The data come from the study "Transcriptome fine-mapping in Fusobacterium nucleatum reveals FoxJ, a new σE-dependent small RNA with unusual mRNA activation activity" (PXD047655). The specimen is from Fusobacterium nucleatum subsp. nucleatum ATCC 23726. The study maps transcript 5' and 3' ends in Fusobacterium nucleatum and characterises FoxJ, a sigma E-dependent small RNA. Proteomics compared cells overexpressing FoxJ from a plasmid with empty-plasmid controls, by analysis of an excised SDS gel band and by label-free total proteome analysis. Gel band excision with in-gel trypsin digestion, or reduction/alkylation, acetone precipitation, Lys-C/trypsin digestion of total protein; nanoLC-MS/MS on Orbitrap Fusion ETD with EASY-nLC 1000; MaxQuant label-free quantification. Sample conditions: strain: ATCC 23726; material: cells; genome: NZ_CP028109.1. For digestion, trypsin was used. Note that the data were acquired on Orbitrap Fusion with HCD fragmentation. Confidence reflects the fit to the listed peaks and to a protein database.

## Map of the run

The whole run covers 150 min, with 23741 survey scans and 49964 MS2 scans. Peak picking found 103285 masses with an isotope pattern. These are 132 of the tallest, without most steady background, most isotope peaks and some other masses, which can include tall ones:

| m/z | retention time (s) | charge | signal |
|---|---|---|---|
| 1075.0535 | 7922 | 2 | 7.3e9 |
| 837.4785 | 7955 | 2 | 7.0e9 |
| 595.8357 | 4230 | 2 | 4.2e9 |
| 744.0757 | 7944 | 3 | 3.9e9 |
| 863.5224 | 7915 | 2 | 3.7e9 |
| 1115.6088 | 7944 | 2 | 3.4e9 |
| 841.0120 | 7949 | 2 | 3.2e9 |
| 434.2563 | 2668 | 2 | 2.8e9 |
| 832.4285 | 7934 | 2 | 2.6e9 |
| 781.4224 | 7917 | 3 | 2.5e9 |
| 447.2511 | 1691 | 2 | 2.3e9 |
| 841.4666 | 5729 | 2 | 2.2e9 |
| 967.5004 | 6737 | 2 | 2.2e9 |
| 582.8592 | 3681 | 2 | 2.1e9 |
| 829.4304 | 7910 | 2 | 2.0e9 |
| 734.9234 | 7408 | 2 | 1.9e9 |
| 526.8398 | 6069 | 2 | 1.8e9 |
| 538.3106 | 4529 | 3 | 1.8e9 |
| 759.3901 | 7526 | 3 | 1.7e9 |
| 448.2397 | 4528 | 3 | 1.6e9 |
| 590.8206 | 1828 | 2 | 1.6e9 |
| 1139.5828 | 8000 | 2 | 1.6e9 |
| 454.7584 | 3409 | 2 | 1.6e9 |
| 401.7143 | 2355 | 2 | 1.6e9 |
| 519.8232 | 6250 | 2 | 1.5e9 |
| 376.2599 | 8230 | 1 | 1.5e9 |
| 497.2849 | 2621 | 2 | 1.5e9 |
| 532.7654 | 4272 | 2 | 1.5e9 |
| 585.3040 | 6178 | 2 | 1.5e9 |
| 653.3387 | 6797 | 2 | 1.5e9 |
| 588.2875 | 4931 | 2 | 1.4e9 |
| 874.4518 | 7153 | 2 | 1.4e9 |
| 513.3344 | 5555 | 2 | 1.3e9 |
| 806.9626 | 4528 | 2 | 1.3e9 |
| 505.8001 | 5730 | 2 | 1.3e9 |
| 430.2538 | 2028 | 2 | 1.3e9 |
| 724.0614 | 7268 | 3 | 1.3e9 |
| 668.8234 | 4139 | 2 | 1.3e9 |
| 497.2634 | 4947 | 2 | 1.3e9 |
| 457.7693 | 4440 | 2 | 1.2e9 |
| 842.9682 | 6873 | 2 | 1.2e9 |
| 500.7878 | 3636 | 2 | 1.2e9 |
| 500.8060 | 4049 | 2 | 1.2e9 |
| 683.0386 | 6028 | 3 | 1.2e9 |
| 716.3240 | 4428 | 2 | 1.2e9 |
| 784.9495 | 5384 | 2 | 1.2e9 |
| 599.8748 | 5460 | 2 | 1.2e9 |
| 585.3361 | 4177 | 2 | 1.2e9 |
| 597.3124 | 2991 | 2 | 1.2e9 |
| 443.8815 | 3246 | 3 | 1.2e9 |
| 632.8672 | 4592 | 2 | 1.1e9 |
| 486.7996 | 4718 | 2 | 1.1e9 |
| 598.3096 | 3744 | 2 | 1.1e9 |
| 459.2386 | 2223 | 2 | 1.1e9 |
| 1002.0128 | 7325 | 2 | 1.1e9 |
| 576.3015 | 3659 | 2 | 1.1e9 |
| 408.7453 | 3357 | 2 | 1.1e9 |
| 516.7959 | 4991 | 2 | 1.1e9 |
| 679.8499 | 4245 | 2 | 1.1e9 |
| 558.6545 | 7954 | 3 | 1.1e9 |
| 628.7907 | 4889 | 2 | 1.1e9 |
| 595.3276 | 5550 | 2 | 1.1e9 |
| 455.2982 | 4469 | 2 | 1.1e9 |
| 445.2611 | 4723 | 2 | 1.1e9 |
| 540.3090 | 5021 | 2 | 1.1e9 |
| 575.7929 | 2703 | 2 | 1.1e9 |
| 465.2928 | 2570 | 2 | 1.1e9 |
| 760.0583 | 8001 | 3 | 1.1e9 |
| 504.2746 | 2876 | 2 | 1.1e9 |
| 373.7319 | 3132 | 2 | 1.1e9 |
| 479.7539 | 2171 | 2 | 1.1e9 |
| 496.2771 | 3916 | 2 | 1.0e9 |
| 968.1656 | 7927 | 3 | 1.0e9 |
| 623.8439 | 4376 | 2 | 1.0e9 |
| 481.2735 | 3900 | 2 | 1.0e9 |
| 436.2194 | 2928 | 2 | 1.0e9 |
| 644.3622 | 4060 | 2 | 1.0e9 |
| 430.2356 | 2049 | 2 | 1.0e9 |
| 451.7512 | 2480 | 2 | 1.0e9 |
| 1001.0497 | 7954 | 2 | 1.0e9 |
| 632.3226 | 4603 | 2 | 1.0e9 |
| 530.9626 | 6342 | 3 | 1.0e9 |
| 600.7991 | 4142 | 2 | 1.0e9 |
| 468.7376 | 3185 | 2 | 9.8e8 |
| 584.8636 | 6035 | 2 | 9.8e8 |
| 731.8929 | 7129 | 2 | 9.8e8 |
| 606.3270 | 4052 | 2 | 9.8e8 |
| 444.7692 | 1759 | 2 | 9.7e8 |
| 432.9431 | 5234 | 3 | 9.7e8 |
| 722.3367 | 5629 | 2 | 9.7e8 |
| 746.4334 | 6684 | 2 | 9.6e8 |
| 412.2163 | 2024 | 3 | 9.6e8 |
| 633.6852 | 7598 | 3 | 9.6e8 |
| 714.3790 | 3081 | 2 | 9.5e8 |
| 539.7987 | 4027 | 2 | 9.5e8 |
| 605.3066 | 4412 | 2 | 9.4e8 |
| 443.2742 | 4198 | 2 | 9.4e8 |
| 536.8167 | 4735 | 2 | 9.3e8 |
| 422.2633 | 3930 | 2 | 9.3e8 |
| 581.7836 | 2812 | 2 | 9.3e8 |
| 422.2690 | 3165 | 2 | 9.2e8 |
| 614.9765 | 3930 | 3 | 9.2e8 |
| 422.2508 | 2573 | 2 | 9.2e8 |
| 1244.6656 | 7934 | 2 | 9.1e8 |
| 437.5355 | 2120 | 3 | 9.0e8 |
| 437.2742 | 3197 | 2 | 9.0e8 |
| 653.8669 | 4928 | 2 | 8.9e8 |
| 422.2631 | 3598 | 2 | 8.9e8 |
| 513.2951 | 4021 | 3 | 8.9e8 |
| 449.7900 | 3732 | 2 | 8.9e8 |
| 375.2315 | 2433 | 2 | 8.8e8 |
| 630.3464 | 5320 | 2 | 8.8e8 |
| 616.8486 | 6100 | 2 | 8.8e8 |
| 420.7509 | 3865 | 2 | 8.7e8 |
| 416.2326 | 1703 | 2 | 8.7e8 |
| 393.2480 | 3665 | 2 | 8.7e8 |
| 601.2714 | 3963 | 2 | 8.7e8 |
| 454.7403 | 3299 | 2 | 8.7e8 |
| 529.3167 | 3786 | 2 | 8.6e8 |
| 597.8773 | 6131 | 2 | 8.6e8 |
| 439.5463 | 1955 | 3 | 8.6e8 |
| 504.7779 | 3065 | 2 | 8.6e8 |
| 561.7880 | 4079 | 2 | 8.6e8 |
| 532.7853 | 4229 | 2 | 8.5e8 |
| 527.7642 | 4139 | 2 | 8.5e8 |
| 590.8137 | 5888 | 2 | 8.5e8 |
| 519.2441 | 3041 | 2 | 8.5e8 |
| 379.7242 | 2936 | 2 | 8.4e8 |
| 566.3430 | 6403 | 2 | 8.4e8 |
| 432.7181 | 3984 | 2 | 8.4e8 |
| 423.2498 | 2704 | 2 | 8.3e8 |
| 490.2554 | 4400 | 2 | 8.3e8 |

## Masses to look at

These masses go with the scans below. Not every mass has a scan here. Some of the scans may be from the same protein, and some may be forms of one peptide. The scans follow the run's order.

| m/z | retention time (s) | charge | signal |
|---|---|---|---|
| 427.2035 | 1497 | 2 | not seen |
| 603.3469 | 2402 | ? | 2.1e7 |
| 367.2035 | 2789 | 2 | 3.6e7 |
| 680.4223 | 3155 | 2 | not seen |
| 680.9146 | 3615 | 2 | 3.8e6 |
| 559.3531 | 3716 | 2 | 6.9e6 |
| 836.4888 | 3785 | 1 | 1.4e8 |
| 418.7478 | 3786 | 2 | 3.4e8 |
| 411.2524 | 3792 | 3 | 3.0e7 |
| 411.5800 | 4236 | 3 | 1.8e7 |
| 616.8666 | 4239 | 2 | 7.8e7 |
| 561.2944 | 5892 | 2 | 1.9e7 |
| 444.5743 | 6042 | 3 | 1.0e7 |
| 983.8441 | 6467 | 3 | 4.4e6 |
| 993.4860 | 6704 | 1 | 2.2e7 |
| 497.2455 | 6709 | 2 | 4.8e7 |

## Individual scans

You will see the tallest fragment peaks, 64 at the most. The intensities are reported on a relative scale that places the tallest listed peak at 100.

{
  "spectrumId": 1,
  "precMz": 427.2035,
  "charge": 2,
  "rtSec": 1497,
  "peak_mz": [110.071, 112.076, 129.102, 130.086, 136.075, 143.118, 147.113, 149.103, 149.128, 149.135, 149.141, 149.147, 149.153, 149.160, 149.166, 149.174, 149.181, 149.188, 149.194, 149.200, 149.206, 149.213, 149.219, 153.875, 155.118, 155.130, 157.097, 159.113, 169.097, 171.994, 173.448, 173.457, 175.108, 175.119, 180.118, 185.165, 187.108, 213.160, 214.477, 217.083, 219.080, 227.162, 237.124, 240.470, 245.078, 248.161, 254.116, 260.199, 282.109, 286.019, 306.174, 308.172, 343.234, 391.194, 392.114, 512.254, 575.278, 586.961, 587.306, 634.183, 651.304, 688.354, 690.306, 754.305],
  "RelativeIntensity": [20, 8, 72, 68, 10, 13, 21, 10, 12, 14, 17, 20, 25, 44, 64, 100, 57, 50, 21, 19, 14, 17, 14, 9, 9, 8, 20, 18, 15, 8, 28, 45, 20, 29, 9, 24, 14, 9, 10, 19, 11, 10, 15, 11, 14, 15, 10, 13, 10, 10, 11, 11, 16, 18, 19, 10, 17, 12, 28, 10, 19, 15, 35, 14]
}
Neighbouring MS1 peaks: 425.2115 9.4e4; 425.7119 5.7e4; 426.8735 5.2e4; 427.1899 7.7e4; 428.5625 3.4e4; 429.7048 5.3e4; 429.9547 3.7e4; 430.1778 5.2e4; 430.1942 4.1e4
Peak annotations: no ion series assigned
Top hit: none found

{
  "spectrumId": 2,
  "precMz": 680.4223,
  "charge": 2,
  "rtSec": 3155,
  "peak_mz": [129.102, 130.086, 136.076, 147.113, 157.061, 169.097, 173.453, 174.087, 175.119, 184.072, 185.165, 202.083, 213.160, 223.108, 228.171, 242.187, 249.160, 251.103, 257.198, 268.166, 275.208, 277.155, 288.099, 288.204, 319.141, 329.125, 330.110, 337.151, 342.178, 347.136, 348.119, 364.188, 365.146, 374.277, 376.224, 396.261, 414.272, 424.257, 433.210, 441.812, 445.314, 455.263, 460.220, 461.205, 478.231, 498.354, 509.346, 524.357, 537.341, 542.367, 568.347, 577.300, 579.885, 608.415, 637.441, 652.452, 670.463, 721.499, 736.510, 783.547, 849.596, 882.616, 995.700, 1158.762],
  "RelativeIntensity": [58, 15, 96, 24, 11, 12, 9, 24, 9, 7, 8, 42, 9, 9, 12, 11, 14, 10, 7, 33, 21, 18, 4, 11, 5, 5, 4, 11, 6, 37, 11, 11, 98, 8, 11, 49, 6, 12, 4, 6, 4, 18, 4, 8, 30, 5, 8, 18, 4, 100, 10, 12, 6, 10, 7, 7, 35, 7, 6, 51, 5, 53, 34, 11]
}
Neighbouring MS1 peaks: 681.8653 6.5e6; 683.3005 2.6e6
Peak annotations: [(129.102, "y1-H2O"), (130.086, "y1-NH3"), (136.076, "imm. Y"), (147.113, "y1"), (169.097, "internal-PA"), (174.087, "a2"), (184.072, "b2-H2O"), (185.165, "internal-LV-CO"), (202.083, "b2"), (213.160, "internal-LV"), (223.108, "internal-SY-CO"), (228.171, "internal-VK"), (242.187, "internal-IK"), (249.160, "internal-YL-CO"), (251.103, "internal-SY"), (257.198, "y2-H2O"), (268.166, "internal-PAV"), (275.208, "y2"), (277.155, "internal-YL"), (337.151, "a3"), (347.136, "b3-H2O"), (348.119, "b3-NH3"), (364.188, "internal-SYL"), (365.146, "b3"), (374.277, "y3"), (376.224, "internal-YLV"), (396.261, "internal-KPAV"), (441.812, "y8^2"), (445.314, "y4"), (460.220, "b4-H2O"), (461.205, "b4-NH3"), (478.231, "b4"), (498.354, "y9^2"), (542.367, "y5"), (577.300, "b5"), (579.885, "y10^2"), (670.463, "y6"), (783.547, "y7"), (882.616, "y8"), (995.700, "y9"), (1158.762, "y10")]
Top hit: NSYLVIKPAVKK (0.99)

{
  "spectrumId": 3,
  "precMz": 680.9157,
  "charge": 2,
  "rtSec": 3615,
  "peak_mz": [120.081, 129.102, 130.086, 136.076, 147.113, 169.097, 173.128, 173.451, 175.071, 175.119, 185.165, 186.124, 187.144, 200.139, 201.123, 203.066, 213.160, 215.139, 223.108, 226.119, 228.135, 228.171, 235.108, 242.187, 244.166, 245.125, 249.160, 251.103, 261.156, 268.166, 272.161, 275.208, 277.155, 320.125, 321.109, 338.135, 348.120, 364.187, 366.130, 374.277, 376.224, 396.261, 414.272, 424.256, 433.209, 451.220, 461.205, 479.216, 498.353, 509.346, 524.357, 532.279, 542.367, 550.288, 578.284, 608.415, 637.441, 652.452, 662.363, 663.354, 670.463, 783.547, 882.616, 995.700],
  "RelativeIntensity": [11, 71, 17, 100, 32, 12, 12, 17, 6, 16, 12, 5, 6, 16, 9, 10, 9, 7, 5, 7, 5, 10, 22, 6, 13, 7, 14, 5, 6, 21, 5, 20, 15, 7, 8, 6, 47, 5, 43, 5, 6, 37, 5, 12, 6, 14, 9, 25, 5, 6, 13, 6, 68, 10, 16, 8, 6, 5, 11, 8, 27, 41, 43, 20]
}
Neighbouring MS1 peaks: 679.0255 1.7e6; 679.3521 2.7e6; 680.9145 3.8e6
Compared with scan 2, the neutral mass is about 0.99 Da heavier. Recurring here: that scan's y2, y3, y5, y6, y7, y8, y9 and y9^2. Shifted by that mass: that scan's b2 to 203.066, b3 to 366.130, b4 to 479.216, b5 to 578.284.
Peak annotations: [(129.102, "y1-H2O"), (130.086, "y1-NH3"), (136.076, "imm. Y"), (147.113, "y1"), (169.097, "internal-PA"), (175.071, "a2"), (185.165, "internal-LV-CO"), (203.066, "b2"), (213.160, "internal-LV"), (223.108, "internal-SY-CO"), (228.171, "internal-VK"), (242.187, "internal-IK"), (249.160, "internal-YL-CO"), (251.103, "internal-SY"), (268.166, "internal-PAV"), (275.208, "y2"), (277.155, "internal-YL"), (338.135, "a3"), (348.120, "b3-H2O"), (364.187, "internal-SYL"), (366.130, "b3"), (374.277, "y3"), (376.224, "internal-YLV"), (396.261, "internal-KPAV"), (451.220, "a4"), (461.205, "b4-H2O"), (479.216, "b4"), (498.353, "y9^2"), (542.367, "y5"), (550.288, "a5"), (578.284, "b5"), (670.463, "y6"), (783.547, "y7"), (882.616, "y8"), (995.700, "y9")]
Top hit: N[Deamidated]SYLVIKPAVKK (0.99)

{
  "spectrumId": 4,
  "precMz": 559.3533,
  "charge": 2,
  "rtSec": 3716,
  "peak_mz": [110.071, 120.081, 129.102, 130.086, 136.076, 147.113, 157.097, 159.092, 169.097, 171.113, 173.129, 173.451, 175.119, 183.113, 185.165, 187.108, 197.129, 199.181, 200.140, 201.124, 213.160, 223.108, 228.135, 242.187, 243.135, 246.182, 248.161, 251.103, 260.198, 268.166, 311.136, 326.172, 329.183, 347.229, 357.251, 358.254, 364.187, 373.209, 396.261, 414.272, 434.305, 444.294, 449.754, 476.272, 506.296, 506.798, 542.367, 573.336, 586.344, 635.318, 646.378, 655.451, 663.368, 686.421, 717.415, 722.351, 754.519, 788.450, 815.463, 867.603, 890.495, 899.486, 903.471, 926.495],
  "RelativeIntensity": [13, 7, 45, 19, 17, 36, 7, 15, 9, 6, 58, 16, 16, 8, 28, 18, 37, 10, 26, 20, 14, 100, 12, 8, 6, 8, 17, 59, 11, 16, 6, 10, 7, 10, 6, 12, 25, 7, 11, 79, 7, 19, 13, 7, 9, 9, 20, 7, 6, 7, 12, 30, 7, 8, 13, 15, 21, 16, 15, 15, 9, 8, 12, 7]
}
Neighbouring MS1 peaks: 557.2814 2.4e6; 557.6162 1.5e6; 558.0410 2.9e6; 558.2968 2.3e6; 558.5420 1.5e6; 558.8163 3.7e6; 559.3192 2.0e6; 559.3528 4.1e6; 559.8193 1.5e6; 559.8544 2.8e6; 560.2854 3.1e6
Peak annotations: [(129.102, "y1-H2O"), (130.086, "y1-NH3"), (136.076, "imm. Y"), (147.113, "y1"), (223.108, "a2"), (246.182, "y2"), (251.103, "b2"), (268.166, "internal-PAV"), (364.187, "b3"), (396.261, "y4-H2O"), (414.272, "y4"), (434.305, "y8^2"), (542.367, "y5"), (655.451, "y6"), (686.421, "b6-H2O"), (754.519, "y7"), (867.603, "y8")]
Top hit: SYLVIKPAVK (0.99)

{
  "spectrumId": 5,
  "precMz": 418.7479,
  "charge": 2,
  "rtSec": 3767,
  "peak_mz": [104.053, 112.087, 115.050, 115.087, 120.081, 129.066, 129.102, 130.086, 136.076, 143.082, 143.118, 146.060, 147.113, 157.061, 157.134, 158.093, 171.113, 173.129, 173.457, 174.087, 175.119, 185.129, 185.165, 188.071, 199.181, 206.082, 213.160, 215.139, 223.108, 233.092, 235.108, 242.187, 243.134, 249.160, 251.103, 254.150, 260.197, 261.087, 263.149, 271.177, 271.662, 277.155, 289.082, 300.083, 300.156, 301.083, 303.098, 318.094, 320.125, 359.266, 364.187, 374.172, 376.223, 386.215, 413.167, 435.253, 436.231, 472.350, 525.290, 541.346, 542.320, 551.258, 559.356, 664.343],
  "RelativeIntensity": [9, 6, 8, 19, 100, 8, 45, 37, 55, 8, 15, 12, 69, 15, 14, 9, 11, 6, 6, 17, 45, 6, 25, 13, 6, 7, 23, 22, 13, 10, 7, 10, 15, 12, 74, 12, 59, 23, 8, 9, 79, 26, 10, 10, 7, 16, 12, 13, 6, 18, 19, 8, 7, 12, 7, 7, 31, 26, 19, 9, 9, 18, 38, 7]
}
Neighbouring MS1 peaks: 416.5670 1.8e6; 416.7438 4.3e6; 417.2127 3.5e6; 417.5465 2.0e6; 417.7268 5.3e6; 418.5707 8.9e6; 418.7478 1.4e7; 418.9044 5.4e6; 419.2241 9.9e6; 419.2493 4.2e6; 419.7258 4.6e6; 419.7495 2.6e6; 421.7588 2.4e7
Against scan 2, the neutral mass is about 523.35 Da lighter. The peaks in common include that scan's y1. Shifted by that mass: scan 2's y7 to 260.197 (y2 here), y8 to 359.266 (y3 here), y9 to 472.350 (y4 here).
Peak annotations: [(129.102, "y1-H2O"), (130.086, "y1-NH3"), (136.076, "imm. Y"), (147.113, "y1"), (174.087, "a2"), (242.187, "y2-H2O"), (260.197, "y2"), (359.266, "y3"), (364.187, "internal-SYL"), (376.223, "internal-YLV"), (472.350, "y4")]
Top hit: NSYLVIK (0.95)

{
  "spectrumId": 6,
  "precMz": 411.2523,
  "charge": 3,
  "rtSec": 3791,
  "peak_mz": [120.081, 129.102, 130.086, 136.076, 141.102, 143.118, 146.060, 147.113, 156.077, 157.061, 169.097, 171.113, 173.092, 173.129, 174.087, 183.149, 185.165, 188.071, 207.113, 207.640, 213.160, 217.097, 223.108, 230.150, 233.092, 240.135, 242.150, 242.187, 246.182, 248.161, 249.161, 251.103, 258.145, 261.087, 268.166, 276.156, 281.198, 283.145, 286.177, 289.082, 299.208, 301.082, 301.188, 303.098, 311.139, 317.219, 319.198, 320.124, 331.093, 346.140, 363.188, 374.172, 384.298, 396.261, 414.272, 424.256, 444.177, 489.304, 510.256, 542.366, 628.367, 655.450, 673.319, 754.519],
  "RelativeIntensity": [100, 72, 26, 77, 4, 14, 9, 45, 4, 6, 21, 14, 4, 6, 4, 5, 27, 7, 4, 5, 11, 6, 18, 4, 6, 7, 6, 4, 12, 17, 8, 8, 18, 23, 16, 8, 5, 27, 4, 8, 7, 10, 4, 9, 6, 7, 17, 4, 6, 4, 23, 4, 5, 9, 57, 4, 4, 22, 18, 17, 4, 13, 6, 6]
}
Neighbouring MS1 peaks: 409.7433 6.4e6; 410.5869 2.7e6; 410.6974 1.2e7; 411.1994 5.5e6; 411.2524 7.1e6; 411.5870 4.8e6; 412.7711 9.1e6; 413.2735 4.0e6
Compared with scan 4, the neutral mass is about 114.04 Da heavier. Recurring here: that scan's y1, y2, y4, y5, y6 and y7.
Peak annotations: [(129.102, "y1-H2O"), (130.086, "y1-NH3"), (136.076, "imm. Y"), (147.113, "y1"), (174.087, "a2"), (207.640, "y4^2"), (246.182, "y2"), (268.166, "internal-PAV"), (317.219, "y3"), (396.261, "y4-H2O"), (414.272, "y4"), (542.366, "y5"), (655.450, "y6"), (754.519, "y7")]
Top hit: NSYLVIKPAVK (0.99)
Further peaks fit a co-eluting peptide: KAVIESIGIATK [z=3] - y2 248.161, b3 299.208, y3 319.198, y5 489.304, b6 628.367

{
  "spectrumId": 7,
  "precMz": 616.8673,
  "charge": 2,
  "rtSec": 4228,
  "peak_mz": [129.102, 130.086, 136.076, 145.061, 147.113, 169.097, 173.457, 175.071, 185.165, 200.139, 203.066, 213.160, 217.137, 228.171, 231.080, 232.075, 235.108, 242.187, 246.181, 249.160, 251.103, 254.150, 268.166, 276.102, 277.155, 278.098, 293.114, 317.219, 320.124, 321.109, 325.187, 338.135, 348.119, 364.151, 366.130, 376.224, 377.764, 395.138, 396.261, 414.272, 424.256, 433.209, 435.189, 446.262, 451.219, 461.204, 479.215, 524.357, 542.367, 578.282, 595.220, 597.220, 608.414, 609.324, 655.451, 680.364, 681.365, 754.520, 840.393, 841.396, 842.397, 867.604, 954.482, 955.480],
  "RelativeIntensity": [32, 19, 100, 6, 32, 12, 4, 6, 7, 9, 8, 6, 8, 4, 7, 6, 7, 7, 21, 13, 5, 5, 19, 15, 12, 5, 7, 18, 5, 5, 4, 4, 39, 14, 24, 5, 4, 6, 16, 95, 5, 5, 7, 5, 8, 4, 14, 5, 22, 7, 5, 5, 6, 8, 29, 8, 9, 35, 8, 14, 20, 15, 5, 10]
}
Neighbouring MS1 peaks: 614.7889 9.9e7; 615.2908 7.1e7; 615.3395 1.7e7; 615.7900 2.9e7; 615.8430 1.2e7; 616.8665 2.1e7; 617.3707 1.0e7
Compared with scan 6, this peptide measures about 0.98 Da heavier. Shared peaks include scan 6's y1, y2, y3, y4, y5, y6 and y7.
Peak annotations: [(129.102, "y1-H2O"), (130.086, "y1-NH3"), (136.076, "imm. Y"), (147.113, "y1"), (169.097, "internal-PA"), (175.071, "a2"), (185.165, "internal-LV-CO"), (203.066, "b2"), (213.160, "internal-LV"), (228.171, "y2-H2O"), (242.187, "internal-IK"), (246.181, "y2"), (249.160, "internal-YL-CO"), (251.103, "internal-SY"), (268.166, "internal-PAV"), (277.155, "internal-YL"), (317.219, "y3"), (338.135, "a3"), (348.119, "b3-H2O"), (366.130, "b3"), (376.224, "internal-YLV"), (377.764, "y7^2"), (396.261, "y4-H2O"), (414.272, "y4"), (451.219, "a4"), (461.204, "b4-H2O"), (479.215, "b4"), (542.367, "y5"), (578.282, "b5"), (655.451, "y6"), (754.520, "y7"), (867.604, "y8")]
Top hit: N[Deamidated]SYLVIKPAVK (0.99)

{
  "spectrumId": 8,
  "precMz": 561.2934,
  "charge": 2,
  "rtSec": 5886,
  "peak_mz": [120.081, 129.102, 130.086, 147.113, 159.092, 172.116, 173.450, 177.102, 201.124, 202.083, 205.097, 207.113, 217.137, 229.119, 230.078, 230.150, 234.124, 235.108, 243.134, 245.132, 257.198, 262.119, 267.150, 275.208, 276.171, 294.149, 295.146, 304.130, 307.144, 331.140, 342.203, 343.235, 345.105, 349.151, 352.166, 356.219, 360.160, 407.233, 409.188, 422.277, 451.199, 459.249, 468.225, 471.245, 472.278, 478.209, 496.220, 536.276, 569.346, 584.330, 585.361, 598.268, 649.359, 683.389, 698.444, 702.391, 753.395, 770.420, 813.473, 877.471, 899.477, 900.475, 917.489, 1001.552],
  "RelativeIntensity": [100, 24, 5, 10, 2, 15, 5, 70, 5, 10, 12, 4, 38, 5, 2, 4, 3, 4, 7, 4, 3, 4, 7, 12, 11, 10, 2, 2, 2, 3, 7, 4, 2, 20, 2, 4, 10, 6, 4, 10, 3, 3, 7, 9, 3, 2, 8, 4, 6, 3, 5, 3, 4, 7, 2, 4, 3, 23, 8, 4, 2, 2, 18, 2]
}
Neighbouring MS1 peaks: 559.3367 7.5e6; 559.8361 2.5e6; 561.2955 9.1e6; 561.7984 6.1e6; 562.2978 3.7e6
Peak annotations: [(120.081, "imm. F"), (129.102, "y1-H2O"), (130.086, "y1-NH3"), (147.113, "y1"), (177.102, "a2"), (202.083, "internal-SN"), (205.097, "b2"), (207.113, "internal-FS-CO"), (234.124, "internal-NF-CO"), (235.108, "internal-FS"), (257.198, "y2-H2O"), (262.119, "internal-NF"), (267.150, "internal-FF-CO"), (275.208, "y2"), (276.171, "internal-FK"), (295.146, "internal-FF"), (331.140, "internal-FSN-H2O"), (349.151, "internal-FSN"), (352.166, "b3"), (409.188, "internal-NFF"), (422.277, "y3"), (459.249, "y7^2"), (496.220, "internal-FFSN"), (569.346, "y4"), (683.389, "y5"), (753.395, "y6-NH3"), (770.420, "y6"), (899.477, "y7-H2O"), (900.475, "y7-H2O+i"), (917.489, "y7")]
Top hit: GFFSNFFKK (0.99)
Further peaks fit a co-eluting peptide: MLDILEIM[Oxidation]K [z=2] - b2 245.132, y2 294.149, b3 360.160, y3 407.233, y4 536.276, y5 649.359, y7 877.471

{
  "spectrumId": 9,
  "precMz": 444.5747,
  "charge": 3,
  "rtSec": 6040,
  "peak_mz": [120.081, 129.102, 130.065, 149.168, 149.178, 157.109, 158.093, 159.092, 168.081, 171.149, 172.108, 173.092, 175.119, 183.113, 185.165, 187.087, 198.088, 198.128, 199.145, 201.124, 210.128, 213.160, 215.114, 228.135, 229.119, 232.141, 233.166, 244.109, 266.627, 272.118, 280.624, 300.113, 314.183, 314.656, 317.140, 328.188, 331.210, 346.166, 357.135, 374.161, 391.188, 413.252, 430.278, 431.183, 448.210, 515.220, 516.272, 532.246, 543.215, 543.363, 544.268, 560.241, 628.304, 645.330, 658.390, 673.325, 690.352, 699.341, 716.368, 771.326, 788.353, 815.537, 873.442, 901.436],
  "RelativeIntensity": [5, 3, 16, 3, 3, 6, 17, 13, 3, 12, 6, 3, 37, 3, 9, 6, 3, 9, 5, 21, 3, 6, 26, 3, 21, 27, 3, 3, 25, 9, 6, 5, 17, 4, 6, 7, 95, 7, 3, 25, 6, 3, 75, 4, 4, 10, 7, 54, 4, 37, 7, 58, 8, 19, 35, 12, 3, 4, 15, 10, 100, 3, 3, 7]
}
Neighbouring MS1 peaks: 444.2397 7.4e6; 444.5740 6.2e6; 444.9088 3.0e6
Peak annotations: no ion series assigned
Top hit: no confident match
A peptide near this m/z would explain some peaks: RC[Carbamidomethyl]GWLDLVVGR [z=3] - y1 175.119, y2 232.141, b2 317.140, y3 331.210, b3 374.161, y4 430.278, y5 543.363, b4 560.241, y6 658.390, b5 673.325, b6 788.353, b7 901.436

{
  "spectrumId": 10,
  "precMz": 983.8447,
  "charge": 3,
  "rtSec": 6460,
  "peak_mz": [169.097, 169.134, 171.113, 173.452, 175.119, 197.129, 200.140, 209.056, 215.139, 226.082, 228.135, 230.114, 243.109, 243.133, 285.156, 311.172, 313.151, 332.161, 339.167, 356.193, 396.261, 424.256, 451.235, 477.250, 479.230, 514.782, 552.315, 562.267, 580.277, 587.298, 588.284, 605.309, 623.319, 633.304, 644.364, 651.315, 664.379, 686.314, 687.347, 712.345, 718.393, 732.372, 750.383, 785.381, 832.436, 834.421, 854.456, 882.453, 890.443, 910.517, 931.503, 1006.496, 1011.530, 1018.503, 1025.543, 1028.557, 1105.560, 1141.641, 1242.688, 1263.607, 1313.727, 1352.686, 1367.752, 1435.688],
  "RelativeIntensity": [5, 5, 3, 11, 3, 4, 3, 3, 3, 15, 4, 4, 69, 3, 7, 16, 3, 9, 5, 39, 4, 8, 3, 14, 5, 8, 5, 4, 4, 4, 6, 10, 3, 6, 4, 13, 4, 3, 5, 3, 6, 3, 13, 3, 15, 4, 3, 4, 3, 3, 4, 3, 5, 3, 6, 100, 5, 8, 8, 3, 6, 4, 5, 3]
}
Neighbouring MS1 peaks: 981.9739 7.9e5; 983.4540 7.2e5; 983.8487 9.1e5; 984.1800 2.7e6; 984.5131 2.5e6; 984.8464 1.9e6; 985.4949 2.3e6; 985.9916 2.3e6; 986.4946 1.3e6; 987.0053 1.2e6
Peak annotations: [(169.097, "internal-PA"), (169.134, "internal-PV-CO"), (171.113, "internal-AV"), (197.129, "internal-PV"), (200.140, "internal-NI-CO"), (215.139, "internal-TI"), (226.082, "b2-NH3"), (228.135, "internal-NI"), (230.114, "internal-TQ"), (243.109, "b2"), (311.172, "internal-PVN"), (332.161, "internal-PAY"), (339.167, "b3-NH3"), (356.193, "b3"), (424.256, "internal-IPVN"), (477.250, "y4"), (479.230, "internal-PAYF"), (514.782, "y9^2"), (552.315, "internal-PVNIQ"), (580.277, "internal-PAYFT"), (588.284, "y5-NH3"), (605.309, "y5"), (651.315, "internal-PAYFTA"), (687.347, "b6"), (712.345, "internal-PVNIQC[Carbamidomethyl]"), (718.393, "y6"), (832.436, "y7"), (834.421, "b7"), (931.503, "y8"), (1006.496, "b9"), (1011.530, "y9-NH3"), (1028.557, "y9"), (1105.560, "b10"), (1141.641, "y10"), (1242.688, "y11"), (1313.727, "y12")]
Top hit: NQIPAYFTAVGTQSSAATIPVNIQC[Carbamidomethyl]GLK (0.99)

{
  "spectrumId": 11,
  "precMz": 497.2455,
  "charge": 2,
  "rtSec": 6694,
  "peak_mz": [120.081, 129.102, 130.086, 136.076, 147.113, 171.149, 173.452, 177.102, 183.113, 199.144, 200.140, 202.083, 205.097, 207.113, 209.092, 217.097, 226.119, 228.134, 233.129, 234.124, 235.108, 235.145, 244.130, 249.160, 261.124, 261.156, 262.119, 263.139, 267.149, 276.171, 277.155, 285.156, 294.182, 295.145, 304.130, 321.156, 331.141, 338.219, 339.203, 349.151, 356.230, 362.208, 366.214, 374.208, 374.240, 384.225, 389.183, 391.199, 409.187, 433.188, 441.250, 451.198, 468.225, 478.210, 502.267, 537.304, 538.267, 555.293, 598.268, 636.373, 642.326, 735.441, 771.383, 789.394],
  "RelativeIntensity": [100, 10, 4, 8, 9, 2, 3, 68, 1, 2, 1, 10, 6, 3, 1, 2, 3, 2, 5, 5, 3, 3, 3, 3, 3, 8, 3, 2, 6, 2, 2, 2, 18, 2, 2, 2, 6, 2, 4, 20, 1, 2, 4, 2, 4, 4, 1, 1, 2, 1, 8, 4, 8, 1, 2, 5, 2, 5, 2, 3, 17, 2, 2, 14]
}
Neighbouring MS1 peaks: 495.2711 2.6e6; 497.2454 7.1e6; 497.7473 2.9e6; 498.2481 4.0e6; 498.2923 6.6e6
Against scan 8, the neutral mass is about 128.10 Da lighter. Recurring here: that scan's b2 and y1. Shifted by that mass: that scan's y3 to 294.182 (y2 here), y4 to 441.250 (y3 here), y5 to 555.293 (y4 here), y6 to 642.326 (y5 here), y7 to 789.394 (y6 here).
Peak annotations: [(120.081, "imm. F"), (129.102, "y1-H2O"), (130.086, "y1-NH3"), (147.113, "y1"), (177.102, "a2"), (202.083, "internal-SN"), (205.097, "b2"), (207.113, "internal-FS-CO"), (217.097, "internal-FS-H2O"), (234.124, "internal-NF-CO"), (235.108, "internal-FS"), (262.119, "internal-NF"), (267.149, "internal-FF-CO"), (276.171, "y2-H2O"), (277.155, "y2-NH3"), (294.182, "y2"), (295.145, "internal-FF"), (331.141, "internal-FSN-H2O"), (349.151, "internal-FSN"), (409.187, "internal-NFF"), (441.250, "y3"), (538.267, "y4-NH3"), (555.293, "y4"), (642.326, "y5"), (771.383, "y6-H2O"), (789.394, "y6")]
Top hit: GFFSNFFK (0.99)
Further peaks fit a co-eluting peptide: QVGVPYIVVYLNK [z=3] - b2 228.134, y2 261.156, b3 285.156, y3 374.240, b4 384.225, y4 537.304, y5 636.373, y6 735.441

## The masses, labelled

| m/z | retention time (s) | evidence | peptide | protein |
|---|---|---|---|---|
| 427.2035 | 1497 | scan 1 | unassigned | - |
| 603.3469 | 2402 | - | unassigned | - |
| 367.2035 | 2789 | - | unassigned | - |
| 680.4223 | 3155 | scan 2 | NSYLVIKPAVKK | rplC |
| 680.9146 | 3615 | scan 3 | N[Deamidated]SYLVIKPAVKK | rplC |
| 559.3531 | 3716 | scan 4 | SYLVIKPAVK | rplC |
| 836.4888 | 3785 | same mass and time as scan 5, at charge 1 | NSYLVIK | rplC |
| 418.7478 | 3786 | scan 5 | NSYLVIK | rplC |
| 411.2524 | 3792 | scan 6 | NSYLVIKPAVK | rplC |
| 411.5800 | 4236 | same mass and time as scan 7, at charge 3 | N[Deamidated]SYLVIKPAVK | rplC |
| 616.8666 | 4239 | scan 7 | N[Deamidated]SYLVIKPAVK | rplC |
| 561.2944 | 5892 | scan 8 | GFFSNFFKK | minE |
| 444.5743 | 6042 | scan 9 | unassigned | - |
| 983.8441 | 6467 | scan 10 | NQIPAYFTAVGTQSSAATIPVNIQC[Carbamidomethyl]GLK | dctP |
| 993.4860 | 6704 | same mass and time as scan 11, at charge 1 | GFFSNFFK | minE |
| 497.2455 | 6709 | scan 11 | GFFSNFFK | minE |

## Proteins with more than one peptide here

- Scans 2, 3, 4, 5, 6 and 7: 4 peptides of Large ribosomal subunit protein uL3 (rplC, Q8RIF5). These scans cover residues 197-208 of its 211 residues.
- Scans 8 and 11: 2 peptides of Cell division topological specificity factor (minE, Q8RGV0). These scans cover residues 2-10 of its 99 residues.